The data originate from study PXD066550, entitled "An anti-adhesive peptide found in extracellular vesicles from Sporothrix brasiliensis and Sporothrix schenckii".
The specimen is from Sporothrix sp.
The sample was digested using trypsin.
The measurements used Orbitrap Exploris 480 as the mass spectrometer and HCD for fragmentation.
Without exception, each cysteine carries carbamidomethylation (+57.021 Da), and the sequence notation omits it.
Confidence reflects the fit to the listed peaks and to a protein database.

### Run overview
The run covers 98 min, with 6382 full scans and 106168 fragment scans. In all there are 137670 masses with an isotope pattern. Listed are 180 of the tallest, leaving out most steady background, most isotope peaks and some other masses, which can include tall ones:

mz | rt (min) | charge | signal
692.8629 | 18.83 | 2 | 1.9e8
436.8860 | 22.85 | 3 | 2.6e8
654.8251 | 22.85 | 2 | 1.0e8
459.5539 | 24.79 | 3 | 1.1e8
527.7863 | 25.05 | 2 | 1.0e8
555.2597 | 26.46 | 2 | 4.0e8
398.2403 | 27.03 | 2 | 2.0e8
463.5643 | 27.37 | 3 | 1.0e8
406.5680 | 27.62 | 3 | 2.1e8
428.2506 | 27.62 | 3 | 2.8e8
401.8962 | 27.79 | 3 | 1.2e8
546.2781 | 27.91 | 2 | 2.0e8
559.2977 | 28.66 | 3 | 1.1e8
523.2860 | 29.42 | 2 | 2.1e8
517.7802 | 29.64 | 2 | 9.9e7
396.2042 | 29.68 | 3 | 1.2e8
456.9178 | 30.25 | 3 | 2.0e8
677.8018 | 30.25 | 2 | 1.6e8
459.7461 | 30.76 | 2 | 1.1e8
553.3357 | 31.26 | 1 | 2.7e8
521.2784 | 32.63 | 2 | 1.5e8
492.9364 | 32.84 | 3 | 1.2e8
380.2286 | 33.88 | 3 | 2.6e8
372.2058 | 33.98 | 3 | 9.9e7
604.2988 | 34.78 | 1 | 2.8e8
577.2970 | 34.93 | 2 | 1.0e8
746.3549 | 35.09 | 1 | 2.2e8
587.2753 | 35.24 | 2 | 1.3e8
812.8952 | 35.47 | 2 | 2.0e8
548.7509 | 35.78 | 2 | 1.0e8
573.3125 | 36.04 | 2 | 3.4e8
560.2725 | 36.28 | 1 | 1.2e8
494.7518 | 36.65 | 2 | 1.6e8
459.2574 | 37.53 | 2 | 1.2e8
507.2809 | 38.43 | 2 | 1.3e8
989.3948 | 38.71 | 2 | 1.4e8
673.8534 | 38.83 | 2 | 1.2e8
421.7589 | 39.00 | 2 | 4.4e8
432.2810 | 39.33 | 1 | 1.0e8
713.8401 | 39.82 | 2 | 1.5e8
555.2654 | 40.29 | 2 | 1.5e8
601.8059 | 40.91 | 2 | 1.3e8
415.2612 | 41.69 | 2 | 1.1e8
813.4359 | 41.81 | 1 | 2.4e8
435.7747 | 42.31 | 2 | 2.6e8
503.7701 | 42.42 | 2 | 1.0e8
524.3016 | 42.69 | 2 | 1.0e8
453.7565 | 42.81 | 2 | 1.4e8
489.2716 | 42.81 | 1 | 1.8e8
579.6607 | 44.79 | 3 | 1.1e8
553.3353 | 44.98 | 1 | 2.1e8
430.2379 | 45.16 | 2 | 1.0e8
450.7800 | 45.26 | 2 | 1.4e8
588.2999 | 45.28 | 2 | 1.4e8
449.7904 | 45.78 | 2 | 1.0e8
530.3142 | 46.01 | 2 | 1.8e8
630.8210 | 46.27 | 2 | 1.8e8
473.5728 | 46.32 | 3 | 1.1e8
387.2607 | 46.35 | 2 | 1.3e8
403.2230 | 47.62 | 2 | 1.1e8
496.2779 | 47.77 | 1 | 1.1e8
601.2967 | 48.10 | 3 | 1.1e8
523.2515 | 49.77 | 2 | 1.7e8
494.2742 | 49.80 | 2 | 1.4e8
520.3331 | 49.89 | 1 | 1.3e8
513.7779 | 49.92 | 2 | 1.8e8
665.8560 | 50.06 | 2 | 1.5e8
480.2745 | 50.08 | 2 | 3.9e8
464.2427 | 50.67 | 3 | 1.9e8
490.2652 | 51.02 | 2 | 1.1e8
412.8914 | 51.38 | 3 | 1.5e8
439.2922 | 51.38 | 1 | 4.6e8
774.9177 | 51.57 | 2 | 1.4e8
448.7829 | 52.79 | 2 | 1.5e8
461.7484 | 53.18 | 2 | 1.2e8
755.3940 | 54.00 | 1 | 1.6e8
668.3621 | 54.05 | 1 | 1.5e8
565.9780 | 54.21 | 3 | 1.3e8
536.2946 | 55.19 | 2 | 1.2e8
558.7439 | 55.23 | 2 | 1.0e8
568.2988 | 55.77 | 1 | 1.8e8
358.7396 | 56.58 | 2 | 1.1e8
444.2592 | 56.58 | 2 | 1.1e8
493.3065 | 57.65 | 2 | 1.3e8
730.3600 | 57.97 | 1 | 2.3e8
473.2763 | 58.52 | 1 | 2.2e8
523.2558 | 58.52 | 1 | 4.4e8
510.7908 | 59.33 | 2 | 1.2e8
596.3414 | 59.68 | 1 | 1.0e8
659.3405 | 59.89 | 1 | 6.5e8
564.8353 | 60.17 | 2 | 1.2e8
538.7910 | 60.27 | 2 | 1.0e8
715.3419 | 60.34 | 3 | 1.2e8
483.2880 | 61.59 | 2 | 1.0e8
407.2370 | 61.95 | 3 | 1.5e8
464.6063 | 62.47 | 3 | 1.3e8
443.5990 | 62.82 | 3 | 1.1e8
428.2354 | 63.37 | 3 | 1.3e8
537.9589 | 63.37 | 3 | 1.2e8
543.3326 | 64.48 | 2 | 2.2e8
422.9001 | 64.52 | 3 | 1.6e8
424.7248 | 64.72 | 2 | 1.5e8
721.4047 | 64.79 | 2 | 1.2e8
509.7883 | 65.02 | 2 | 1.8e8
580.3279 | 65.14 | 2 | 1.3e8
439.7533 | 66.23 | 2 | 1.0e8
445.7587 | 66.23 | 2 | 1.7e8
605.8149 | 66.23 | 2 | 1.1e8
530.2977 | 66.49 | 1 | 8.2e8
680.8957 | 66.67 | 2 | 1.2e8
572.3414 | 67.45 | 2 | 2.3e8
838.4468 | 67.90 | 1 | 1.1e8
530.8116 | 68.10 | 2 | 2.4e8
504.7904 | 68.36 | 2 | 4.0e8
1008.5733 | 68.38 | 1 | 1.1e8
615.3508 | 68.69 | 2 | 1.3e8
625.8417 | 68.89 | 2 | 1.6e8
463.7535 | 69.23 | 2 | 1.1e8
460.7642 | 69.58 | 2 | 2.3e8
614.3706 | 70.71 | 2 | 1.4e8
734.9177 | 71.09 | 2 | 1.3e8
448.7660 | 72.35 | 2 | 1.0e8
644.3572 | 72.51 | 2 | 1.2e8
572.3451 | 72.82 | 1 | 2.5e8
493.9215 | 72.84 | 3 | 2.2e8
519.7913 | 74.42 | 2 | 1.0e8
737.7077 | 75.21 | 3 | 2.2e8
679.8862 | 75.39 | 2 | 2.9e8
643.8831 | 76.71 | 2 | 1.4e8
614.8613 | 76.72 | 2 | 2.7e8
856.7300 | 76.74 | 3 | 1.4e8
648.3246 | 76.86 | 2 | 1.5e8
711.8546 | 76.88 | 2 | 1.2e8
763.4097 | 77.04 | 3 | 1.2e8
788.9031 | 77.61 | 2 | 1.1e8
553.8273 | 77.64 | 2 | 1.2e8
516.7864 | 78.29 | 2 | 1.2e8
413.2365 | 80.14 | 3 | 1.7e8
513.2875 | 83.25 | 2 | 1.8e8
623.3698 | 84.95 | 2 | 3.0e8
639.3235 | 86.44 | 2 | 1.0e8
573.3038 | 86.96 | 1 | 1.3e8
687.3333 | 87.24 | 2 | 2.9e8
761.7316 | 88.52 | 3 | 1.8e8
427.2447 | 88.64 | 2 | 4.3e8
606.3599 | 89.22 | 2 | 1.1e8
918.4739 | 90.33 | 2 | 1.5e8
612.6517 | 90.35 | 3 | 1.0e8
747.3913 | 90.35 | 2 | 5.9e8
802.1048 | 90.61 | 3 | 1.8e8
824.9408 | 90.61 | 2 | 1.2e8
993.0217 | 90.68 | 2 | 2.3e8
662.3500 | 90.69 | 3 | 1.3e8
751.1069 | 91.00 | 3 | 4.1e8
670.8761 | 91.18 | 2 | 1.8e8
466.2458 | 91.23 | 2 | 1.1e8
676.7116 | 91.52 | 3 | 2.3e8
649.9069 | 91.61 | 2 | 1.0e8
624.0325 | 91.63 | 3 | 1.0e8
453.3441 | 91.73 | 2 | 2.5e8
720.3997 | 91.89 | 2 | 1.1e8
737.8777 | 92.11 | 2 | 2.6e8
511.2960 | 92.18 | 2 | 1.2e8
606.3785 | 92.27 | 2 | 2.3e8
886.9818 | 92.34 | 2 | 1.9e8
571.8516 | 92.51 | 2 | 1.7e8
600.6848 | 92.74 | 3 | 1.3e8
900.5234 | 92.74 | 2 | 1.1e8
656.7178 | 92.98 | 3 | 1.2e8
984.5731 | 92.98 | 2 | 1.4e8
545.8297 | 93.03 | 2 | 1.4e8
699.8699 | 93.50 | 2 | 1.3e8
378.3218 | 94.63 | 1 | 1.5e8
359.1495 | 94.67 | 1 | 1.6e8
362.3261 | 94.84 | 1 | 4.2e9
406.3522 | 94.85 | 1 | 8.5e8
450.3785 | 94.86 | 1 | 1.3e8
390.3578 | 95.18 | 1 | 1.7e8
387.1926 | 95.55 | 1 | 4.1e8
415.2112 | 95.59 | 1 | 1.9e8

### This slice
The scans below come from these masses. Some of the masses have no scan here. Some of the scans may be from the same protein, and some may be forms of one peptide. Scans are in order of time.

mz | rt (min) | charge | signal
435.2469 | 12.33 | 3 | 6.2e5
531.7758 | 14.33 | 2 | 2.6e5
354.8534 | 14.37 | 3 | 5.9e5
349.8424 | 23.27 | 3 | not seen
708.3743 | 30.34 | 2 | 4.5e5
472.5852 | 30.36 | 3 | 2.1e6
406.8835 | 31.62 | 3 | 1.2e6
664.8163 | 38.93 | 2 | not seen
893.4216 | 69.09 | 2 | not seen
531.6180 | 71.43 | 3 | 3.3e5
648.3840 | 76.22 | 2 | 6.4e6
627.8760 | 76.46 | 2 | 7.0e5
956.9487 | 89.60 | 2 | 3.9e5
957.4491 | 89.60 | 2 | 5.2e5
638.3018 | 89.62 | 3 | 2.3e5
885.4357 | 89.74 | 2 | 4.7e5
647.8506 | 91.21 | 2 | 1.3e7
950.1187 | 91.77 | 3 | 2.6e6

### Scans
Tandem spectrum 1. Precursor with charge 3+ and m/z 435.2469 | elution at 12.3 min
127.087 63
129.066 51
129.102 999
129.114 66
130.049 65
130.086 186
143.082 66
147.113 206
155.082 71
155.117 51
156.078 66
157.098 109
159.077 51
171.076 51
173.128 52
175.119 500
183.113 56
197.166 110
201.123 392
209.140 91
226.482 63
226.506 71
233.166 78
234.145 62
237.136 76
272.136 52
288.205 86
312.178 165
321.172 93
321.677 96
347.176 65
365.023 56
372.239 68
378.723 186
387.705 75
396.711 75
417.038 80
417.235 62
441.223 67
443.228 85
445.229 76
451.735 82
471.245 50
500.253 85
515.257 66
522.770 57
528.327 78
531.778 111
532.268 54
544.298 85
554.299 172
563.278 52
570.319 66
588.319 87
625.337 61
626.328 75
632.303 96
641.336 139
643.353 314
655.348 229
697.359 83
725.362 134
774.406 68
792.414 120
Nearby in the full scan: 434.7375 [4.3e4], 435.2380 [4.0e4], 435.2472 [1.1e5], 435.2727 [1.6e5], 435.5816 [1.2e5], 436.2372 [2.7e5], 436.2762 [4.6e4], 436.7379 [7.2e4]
Proposed sequence: KIAAQHTLEHR
Estimated probability: 0.99
Source protein: inorganic diphosphatase (IPP1, A0ABP0B0L4, Sporothrix eucalyptigena)
Ion assignments: immonium R = 129.114 | y1 = 175.119 | y2 = 312.178 | y6-H2O^2+ = 387.705 | y6^2+ = 396.711 | y3 = 441.223 | y7-H2O^2+ = 451.735 | y9-H2O^2+ = 522.770 | y9^2+ = 531.778 | y4 = 554.299 | y10^2+ = 588.319 | y5 = 655.348 | y6-H2O = 774.406 | y6 = 792.414

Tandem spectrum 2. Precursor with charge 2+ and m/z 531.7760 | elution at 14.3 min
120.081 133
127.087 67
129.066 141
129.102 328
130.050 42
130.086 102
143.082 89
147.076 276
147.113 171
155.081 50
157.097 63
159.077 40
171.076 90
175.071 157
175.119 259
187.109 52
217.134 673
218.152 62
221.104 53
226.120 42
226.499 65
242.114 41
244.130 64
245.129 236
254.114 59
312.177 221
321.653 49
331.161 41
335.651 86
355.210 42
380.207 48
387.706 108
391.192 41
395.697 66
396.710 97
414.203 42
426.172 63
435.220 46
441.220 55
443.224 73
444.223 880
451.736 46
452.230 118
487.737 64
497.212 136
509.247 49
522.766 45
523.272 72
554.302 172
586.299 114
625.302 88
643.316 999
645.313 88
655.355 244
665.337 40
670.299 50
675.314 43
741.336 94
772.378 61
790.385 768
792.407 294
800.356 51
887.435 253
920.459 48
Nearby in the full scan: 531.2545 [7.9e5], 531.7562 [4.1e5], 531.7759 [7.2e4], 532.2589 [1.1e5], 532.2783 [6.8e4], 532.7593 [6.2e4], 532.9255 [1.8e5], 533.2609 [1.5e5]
Relative to scan 1, this peptide measures about 241.18 Da lighter. Recurring here: scan 1's y1, y2, y3, y4, y5, y6 and y6^2+.
Proposed sequence: AAQHTLEHR
Estimated probability: 0.99
Source protein: inorganic diphosphatase (IPP1, A0ABP0B0L4, Sporothrix eucalyptigena)
Ion assignments: b2 = 143.082 | y1 = 175.119 | b3-NH3 = 254.114 | y2 = 312.177 | y6-H2O^2+ = 387.706 | y6^2+ = 396.710 | y3 = 441.220 | y7-H2O^2+ = 451.736 | y7-NH3^2+ = 452.230 | y8-NH3^2+ = 487.737 | b5 = 509.247 | p-H2O^2+ = 522.766 | p-NH3^2+ = 523.272 | y4 = 554.302 | y5 = 655.355 | y6 = 792.407 | y7 = 920.459

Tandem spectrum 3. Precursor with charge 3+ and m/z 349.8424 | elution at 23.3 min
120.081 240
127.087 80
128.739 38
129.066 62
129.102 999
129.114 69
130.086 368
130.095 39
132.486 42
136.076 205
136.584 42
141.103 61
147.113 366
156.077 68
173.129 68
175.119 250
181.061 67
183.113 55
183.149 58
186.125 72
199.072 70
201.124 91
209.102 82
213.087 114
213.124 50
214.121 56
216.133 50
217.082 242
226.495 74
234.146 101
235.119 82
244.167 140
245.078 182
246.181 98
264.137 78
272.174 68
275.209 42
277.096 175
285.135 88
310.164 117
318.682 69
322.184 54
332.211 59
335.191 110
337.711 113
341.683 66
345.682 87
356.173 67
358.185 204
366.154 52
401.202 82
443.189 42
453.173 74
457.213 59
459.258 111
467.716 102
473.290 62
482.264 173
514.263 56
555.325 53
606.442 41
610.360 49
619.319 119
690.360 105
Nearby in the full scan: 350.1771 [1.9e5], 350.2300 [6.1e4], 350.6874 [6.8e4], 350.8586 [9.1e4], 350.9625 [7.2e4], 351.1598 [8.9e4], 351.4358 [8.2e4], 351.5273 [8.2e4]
Proposed sequence: IDEAHFTSK
Estimated probability: 0.99
Source protein: a variant or close relative of NET1-associated nuclear protein 1 (NAN1, A0ABP0AQX6, Sporothrix eucalyptigena)
Ion assignments: immonium F = 120.081 | y1-H2O = 129.102 | y1-NH3 = 130.086 | y1 = 147.113 | a2 = 201.124 | y2-H2O = 216.133 | y2 = 234.146 | y5^2+ = 310.164 | y3 = 335.191 | y6^2+ = 345.682 | internal AHF = 356.173 | y7-H2O^2+ = 401.202 | internal DEAH = 453.173 | y8^2+ = 467.716 | y4 = 482.264 | y5 = 619.319 | y6 = 690.360

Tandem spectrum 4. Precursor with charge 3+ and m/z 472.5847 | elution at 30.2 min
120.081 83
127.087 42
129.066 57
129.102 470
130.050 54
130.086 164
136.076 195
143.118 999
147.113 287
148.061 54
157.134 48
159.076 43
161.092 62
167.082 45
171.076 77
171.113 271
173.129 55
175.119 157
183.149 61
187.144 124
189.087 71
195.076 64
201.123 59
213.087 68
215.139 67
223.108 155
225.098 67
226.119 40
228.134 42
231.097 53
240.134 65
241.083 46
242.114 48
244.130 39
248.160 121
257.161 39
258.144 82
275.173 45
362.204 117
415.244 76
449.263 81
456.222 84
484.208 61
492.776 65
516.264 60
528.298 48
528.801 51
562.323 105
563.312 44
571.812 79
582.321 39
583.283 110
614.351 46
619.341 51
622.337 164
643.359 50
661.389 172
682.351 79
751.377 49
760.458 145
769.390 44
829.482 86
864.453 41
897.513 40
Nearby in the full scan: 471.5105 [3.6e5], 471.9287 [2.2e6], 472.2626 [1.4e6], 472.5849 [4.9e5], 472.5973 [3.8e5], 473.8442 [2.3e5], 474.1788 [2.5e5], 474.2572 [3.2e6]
Proposed sequence: EETLNPIKQDTK
Estimated probability: 0.90
Source protein: inorganic diphosphatase (IPP1, A0ABP0B0L4, Sporothrix eucalyptigena)
Ion assignments: y1-H2O = 129.102 | y1-NH3 = 130.086 | y1 = 147.113 | a2 = 231.097 | b2-H2O = 241.083 | y2 = 248.160 | y7^2+ = 415.244 | y9^2+ = 528.801 | y5 = 619.341 | y7 = 829.482

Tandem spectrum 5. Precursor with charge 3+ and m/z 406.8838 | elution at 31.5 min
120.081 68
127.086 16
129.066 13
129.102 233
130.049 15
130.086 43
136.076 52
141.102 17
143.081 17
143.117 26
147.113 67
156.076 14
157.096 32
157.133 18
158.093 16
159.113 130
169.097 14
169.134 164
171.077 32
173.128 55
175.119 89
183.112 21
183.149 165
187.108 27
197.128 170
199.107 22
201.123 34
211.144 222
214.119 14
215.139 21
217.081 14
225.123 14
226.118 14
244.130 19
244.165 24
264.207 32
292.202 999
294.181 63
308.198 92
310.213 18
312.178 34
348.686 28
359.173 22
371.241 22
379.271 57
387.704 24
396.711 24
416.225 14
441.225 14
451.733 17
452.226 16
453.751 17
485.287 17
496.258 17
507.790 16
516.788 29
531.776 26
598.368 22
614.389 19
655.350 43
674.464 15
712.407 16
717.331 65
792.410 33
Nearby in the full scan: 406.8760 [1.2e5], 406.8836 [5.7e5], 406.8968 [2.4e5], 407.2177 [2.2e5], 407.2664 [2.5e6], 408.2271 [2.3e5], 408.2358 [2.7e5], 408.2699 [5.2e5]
Against scan 1, this peptide measures about 85.09 Da lighter. Shared peaks include scan 1's y1, y2, y3, y5, y6, y6^2+ and y9^2+.
Proposed sequence: [Carbamyl]-IAAQHTLEHR
Estimated probability: 0.75
Source protein: inorganic diphosphatase (IPP1, A0ABP0B0L4, Sporothrix eucalyptigena), if the peptide is right
Ion assignments: a1 = 129.102 | b1 = 157.096 | y1-NH3 = 158.093 | y1 = 175.119 | y2 = 312.178 | y6-H2O^2+ = 387.704 | y6^2+ = 396.711 | y3 = 441.225 | y7-H2O^2+ = 451.733 | y7-NH3^2+ = 452.226 | y8^2+ = 496.258 | y9^2+ = 531.776 | y5 = 655.350 | y6 = 792.410

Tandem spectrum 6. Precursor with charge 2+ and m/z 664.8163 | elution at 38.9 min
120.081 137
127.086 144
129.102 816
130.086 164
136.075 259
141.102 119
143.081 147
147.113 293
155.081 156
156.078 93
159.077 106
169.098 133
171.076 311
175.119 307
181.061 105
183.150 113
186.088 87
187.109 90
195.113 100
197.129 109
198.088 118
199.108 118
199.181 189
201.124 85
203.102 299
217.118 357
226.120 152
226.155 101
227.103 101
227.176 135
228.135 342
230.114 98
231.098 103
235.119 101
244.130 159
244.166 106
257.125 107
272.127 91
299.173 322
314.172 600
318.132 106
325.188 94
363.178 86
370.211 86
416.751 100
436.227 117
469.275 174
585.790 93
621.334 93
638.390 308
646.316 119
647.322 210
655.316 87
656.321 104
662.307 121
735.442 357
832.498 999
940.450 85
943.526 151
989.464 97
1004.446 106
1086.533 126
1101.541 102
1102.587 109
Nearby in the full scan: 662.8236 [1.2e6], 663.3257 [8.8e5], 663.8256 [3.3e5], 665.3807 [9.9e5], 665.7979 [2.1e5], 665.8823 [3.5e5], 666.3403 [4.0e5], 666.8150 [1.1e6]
Proposed sequence: QNPNNVAEWEK
Estimated probability: 0.75
Source protein: Pre-mRNA-splicing factor syf1 (SYF1, A0ABP0AVJ3, Sporothrix eucalyptigena), if the peptide is right
Ion assignments: y1-H2O = 129.102 | y1-NH3 = 130.086 | y1 = 147.113 | y5 = 662.307 | y8 = 989.464 | y9 = 1086.533

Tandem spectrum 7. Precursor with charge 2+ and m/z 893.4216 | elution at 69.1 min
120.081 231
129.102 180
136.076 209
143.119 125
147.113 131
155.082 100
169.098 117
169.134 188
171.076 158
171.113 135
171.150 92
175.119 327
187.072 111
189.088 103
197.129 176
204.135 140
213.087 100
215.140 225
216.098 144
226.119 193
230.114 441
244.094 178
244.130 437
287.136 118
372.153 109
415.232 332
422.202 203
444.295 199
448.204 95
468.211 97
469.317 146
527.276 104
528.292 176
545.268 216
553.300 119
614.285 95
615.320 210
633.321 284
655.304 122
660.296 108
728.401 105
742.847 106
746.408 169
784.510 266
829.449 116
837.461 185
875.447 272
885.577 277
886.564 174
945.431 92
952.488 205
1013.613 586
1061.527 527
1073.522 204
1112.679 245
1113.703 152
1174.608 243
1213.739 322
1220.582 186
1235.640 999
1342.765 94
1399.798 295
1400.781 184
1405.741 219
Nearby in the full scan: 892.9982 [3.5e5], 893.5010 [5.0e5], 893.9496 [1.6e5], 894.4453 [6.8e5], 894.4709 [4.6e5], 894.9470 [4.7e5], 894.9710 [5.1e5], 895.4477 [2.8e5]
Proposed sequence: STVDYFDETLSPQQR
Estimated probability: 0.99
Source protein: Pre-mRNA-splicing factor syf1 (SYF1, A0ABP0AVJ3, Sporothrix eucalyptigena)
Ion assignments: immonium F = 120.081 | immonium Y = 136.076 | b2-H2O = 171.076 | y1 = 175.119 | b2 = 189.088 | y7^2+ = 415.232 | y4 = 528.292 | y5 = 615.320 | y6 = 728.401 | y7 = 829.449 | y9 = 1073.522 | y10 = 1220.582
Probably mixed in: VASGAGETVQTGALVGVIR/2 at m/z 893.00, with b2 = 171.113 | y4 = 444.295 | y10 = 1013.613 | y11 = 1112.679 | y13 = 1342.765 | y14 = 1399.798

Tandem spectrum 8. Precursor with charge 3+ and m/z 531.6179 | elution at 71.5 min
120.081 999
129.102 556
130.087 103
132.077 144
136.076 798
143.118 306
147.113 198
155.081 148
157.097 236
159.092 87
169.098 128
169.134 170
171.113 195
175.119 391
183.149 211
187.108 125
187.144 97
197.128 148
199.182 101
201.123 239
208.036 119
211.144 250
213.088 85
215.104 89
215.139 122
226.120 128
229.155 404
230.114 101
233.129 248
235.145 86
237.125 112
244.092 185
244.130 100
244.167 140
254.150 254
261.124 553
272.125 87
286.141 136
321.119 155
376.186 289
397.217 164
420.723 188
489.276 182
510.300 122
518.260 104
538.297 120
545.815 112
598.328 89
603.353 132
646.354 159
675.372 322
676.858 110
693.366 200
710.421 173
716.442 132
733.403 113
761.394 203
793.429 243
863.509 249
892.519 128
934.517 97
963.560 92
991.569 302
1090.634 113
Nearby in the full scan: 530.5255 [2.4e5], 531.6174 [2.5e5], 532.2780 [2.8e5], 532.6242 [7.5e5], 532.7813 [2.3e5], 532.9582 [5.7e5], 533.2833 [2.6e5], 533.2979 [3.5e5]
Proposed sequence: NQGTTRPWLSYIR with an M+1 precursor
Estimated probability: 0.55
Source protein: Pre-mRNA-splicing factor syf1 (SYF1, A0ABP0AVJ3, Sporothrix eucalyptigena), if the peptide is right
Ion assignments: immonium Y = 136.076 | immonium W = 159.092 | y1 = 175.119 | y4 = 538.297 | y8^2+ = 545.815 | y11^2+ = 675.372 | y7 = 934.517 | y8 = 1090.634

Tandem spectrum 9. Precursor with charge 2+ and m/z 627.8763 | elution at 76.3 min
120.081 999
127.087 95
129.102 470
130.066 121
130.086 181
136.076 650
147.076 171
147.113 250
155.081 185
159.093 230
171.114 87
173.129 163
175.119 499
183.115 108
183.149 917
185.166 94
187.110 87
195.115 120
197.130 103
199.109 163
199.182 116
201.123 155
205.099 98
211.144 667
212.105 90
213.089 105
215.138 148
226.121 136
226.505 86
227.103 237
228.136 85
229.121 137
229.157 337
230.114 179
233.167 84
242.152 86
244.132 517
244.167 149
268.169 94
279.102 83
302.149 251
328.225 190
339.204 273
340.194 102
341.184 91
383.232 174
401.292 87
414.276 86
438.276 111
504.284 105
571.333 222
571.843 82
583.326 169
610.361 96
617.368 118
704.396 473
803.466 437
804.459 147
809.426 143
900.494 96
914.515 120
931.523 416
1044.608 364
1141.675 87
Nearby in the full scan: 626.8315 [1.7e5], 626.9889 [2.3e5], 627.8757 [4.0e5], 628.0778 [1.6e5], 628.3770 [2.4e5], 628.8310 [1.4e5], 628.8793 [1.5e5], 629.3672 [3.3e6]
Proposed sequence: IPLQVSILSER
Estimated probability: 0.99
Source protein: 5-oxoprolinase (ATP-hydrolysing) (SEUCBS140593_004715, A0ABP0BQG5, Sporothrix eucalyptigena)
Ion assignments: y1 = 175.119 | a2 = 183.149 | b2 = 211.144 | internal PLQ = 339.204 | internal PLQV = 438.276 | y4 = 504.284 | y10^2+ = 571.333 | y5 = 617.368 | y6 = 704.396 | y7 = 803.466 | y8 = 931.523 | y9 = 1044.608 | y10 = 1141.675

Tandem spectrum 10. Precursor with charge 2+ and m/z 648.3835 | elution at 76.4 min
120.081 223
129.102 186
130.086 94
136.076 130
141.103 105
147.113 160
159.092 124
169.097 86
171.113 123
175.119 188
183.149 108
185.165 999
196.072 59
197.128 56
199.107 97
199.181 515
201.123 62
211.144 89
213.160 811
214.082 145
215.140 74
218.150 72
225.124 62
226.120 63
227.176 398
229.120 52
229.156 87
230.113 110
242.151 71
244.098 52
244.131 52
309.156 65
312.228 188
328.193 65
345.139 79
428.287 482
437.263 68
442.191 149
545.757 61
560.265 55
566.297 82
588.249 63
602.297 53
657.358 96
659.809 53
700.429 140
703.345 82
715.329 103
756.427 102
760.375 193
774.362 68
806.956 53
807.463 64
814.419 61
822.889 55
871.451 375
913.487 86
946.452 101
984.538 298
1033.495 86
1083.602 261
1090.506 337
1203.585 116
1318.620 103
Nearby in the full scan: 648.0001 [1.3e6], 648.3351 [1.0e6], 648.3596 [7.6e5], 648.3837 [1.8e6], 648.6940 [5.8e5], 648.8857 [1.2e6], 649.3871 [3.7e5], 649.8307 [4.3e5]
Proposed sequence: VIVIDVNDPLAK
Estimated probability: 0.98
Source protein: inorganic diphosphatase (IPP1, A0ABP0B0L4, Sporothrix eucalyptigena)
Ion assignments: y1-H2O = 129.102 | y1-NH3 = 130.086 | y1 = 147.113 | internal PL-CO = 183.149 | a2 = 185.165 | y2-NH3 = 201.123 | internal PL = 211.144 | b2 = 213.160 | y2 = 218.150 | internal ID = 229.120 | b3 = 312.228 | y4 = 428.287 | y6 = 657.358 | y7 = 756.427 | y8 = 871.451 | y9 = 984.538 | y10 = 1083.602

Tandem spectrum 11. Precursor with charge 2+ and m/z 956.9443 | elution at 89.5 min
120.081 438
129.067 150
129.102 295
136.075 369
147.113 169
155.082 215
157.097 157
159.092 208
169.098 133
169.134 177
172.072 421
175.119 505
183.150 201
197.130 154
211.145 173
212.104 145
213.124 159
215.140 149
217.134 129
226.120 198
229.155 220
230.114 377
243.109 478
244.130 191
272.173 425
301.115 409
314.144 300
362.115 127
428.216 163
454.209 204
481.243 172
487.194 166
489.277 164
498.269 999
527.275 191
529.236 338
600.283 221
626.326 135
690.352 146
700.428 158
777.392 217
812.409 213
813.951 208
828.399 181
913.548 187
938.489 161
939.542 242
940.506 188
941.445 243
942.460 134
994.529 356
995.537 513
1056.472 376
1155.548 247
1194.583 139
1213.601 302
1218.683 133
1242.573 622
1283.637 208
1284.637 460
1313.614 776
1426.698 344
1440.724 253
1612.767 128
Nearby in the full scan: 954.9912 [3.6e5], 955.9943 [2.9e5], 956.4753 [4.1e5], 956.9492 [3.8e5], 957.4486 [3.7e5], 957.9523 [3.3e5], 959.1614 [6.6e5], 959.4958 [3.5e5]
Proposed sequence: DGQWLASVDEWQPPER
Estimated probability: 0.99
Source protein: NET1-associated nuclear protein 1 (NAN1, A0ABP0AQX6, Sporothrix eucalyptigena)
Ion assignments: immonium W = 159.092 | y1 = 175.119 | b3 = 301.115 | y4-NH3 = 481.243 | b4 = 487.194 | y4 = 498.269 | b5 = 600.283 | y5 = 626.326 | y6 = 812.409 | y7 = 941.445 | y8 = 1056.472 | y9 = 1155.548 | y10 = 1242.573 | y11 = 1313.614 | y12 = 1426.698 | y13 = 1612.767

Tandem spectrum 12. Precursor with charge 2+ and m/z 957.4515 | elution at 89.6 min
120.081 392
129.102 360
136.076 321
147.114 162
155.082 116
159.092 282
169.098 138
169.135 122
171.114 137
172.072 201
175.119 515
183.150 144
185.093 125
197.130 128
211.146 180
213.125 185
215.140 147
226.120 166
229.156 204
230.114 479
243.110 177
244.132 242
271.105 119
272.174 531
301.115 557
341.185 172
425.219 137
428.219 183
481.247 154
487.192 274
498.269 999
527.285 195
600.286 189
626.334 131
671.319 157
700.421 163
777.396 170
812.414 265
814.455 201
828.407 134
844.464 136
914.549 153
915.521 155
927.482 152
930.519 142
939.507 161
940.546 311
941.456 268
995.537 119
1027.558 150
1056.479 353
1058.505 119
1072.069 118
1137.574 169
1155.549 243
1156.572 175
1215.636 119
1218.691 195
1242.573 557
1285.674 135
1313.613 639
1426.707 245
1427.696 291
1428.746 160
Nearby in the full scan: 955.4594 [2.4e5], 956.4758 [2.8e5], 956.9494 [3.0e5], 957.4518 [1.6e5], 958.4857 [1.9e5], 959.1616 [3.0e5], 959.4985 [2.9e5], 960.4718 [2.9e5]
Proposed sequence: DGQWLASVDEWQPPER with an M+1 precursor
Estimated probability: 0.99
Source protein: NET1-associated nuclear protein 1 (NAN1, A0ABP0AQX6, Sporothrix eucalyptigena)
Ion assignments: immonium W = 159.092 | y1 = 175.119 | b3 = 301.115 | y4-NH3 = 481.247 | b4 = 487.192 | y4 = 498.269 | b5 = 600.286 | y5 = 626.334 | b6 = 671.319 | y6 = 812.414 | y7 = 941.456 | y8 = 1056.479 | y9 = 1155.549 | y10 = 1242.573 | y11 = 1313.613 | y12 = 1426.707

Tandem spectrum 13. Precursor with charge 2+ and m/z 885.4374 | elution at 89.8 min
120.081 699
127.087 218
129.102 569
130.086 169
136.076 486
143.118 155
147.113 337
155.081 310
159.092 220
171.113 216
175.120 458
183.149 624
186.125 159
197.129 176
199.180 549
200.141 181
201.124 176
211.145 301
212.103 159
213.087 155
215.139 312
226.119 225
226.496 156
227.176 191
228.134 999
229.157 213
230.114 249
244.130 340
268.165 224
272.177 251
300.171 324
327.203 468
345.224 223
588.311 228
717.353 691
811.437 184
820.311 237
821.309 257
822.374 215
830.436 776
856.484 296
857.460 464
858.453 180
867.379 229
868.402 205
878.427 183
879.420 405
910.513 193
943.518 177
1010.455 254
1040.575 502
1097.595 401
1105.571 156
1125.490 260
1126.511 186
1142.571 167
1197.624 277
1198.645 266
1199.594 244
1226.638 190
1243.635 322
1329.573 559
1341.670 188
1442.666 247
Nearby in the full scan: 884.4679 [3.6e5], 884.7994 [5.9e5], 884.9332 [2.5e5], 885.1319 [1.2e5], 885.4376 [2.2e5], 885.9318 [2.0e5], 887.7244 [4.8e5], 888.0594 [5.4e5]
Proposed sequence: INVLGFDMGGTSTDVSR with an M+1 precursor
Estimated probability: 0.90
Source protein: 5-oxoprolinase (ATP-hydrolysing) (SEUCBS140593_004715, A0ABP0BQG5, Sporothrix eucalyptigena)
Ion assignments: immonium F = 120.081 | y1 = 175.120 | a2 = 200.141 | b2 = 228.134 | b3 = 327.203 | y9 = 879.420 | y10 = 1010.455 | y11 = 1125.490 | y13 = 1329.573 | y14 = 1442.666

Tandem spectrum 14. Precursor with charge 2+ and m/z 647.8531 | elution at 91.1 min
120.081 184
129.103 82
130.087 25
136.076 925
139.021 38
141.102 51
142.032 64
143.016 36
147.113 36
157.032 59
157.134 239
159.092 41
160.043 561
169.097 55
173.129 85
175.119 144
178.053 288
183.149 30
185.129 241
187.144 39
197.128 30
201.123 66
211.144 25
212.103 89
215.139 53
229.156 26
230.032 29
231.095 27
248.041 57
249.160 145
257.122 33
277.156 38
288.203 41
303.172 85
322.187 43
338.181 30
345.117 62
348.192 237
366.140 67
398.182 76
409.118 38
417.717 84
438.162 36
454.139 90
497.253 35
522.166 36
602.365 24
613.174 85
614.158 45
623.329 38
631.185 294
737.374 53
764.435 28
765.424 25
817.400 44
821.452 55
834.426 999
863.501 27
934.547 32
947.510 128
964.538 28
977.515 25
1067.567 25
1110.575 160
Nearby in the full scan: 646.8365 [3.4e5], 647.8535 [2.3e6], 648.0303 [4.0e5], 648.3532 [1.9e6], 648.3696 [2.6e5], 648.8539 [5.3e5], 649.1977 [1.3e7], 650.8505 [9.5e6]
Proposed sequence: ALYIPNWVYR
Estimated probability: 0.99
Source protein: ER lumen protein-retaining receptor (ERD2, A0ABP0DXP0, Sporothrix epigloea)
Ion assignments: immonium Y = 136.076 | a2 = 157.134 | immonium W = 159.092 | y1 = 175.119 | internal IP-CO = 183.149 | b2 = 185.129 | internal IP = 211.144 | internal PN = 212.103 | internal LY-CO = 249.160 | internal LY = 277.156 | y2 = 338.181 | b3 = 348.192 | internal PNW = 398.182 | y6^2+ = 417.717 | internal PNWV = 497.253 | y4 = 623.329 | y5 = 737.374 | y6-NH3 = 817.400 | y6 = 834.426 | y7 = 947.510 | y8 = 1110.575

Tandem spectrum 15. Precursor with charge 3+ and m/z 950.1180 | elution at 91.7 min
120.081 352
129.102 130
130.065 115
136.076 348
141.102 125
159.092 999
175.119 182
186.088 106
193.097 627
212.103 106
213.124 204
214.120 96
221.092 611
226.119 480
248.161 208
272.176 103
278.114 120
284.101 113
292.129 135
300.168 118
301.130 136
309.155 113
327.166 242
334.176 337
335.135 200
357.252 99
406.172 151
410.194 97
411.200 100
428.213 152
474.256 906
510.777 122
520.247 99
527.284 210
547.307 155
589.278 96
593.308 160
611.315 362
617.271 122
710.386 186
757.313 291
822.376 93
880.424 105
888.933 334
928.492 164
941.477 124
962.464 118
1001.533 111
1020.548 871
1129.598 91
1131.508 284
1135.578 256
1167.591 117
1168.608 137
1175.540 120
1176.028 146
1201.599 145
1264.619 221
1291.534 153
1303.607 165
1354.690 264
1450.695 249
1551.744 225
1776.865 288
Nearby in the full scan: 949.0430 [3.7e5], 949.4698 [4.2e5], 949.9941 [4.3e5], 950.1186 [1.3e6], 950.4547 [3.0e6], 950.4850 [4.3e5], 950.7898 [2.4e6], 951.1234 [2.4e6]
Proposed sequence: GYLWNYGAFPQTWEDPNVVHPETK
Estimated probability: 0.99
Source protein: inorganic diphosphatase (IPP1, A0ABP0B0L4, Sporothrix eucalyptigena)
Ion assignments: immonium F = 120.081 | y1-H2O = 129.102 | immonium Y = 136.076 | immonium W = 159.092 | a2 = 193.097 | internal PN = 212.103 | internal NV = 214.120 | b2 = 221.092 | internal PQ = 226.119 | y2 = 248.161 | internal NY = 278.114 | internal YGA = 292.129 | internal WN = 301.130 | internal PQT-H2O = 309.155 | internal PQT = 327.166 | b3 = 334.176 | internal NYG = 335.135 | internal NYGA = 406.172 | y4 = 474.256 | y9^2+ = 510.777 | y5-H2O = 593.308 | y5 = 611.315 | b5-NH3 = 617.271 | y6 = 710.386 | internal PQTWED = 757.313 | y15-NH3^2+ = 880.424 | y15^2+ = 888.933 | y16^2+ = 962.464 | y9 = 1020.548 | y10 = 1135.578 | y11 = 1264.619 | y12 = 1450.695 | y13 = 1551.744 | y15 = 1776.865

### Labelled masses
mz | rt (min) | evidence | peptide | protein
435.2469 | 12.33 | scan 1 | KIAAQHTLEHR | IPP1
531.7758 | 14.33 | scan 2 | AAQHTLEHR | IPP1
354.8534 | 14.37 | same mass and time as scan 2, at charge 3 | AAQHTLEHR | IPP1
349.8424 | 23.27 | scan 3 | IDEAHFTSK | a variant or close relative of NAN1
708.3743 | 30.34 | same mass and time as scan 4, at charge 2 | EETLNPIKQDTK | IPP1
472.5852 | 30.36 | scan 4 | EETLNPIKQDTK | IPP1
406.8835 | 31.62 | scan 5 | [Carbamyl]-IAAQHTLEHR (uncertain) | IPP1, if the peptide is right
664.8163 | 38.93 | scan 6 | QNPNNVAEWEK (uncertain) | SYF1, if the peptide is right
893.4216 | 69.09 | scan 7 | STVDYFDETLSPQQR | SYF1
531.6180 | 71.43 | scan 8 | NQGTTRPWLSYIR with an M+1 precursor (uncertain) | SYF1, if the peptide is right
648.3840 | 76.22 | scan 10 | VIVIDVNDPLAK | IPP1
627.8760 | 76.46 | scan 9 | IPLQVSILSER | 5-oxoprolinase (ATP-hydrolysing) (A0ABP0BQG5)
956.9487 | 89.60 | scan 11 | DGQWLASVDEWQPPER | NAN1
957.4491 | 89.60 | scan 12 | DGQWLASVDEWQPPER with an M+1 precursor | NAN1
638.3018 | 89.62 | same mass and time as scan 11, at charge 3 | DGQWLASVDEWQPPER | NAN1
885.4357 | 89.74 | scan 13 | INVLGFDMGGTSTDVSR with an M+1 precursor | 5-oxoprolinase (ATP-hydrolysing) (A0ABP0BQG5)
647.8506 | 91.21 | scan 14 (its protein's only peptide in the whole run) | ALYIPNWVYR | ERD2 (rests on one peptide)
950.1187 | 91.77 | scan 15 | GYLWNYGAFPQTWEDPNVVHPETK | IPP1

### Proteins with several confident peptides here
- Scans 1, 2, 4, 10 and 15: 5 peptides of inorganic diphosphatase (IPP1, A0ABP0B0L4, Sporothrix eucalyptigena). These scans cover residues 7-17, 63-74, 89-112 and 156-167 of its 288 residues. Scan 5 may belong here too.
- Scans 3, 11 and 12: 2 peptides of NET1-associated nuclear protein 1 (NAN1, A0ABP0AQX6, Sporothrix eucalyptigena) or of its close relatives.
- Scans 9 and 13: 2 peptides of 5-oxoprolinase (ATP-hydrolysing) (SEUCBS140593_004715, A0ABP0BQG5, Sporothrix eucalyptigena). These scans cover residues 343-359 and 1250-1260 of its 1374 residues.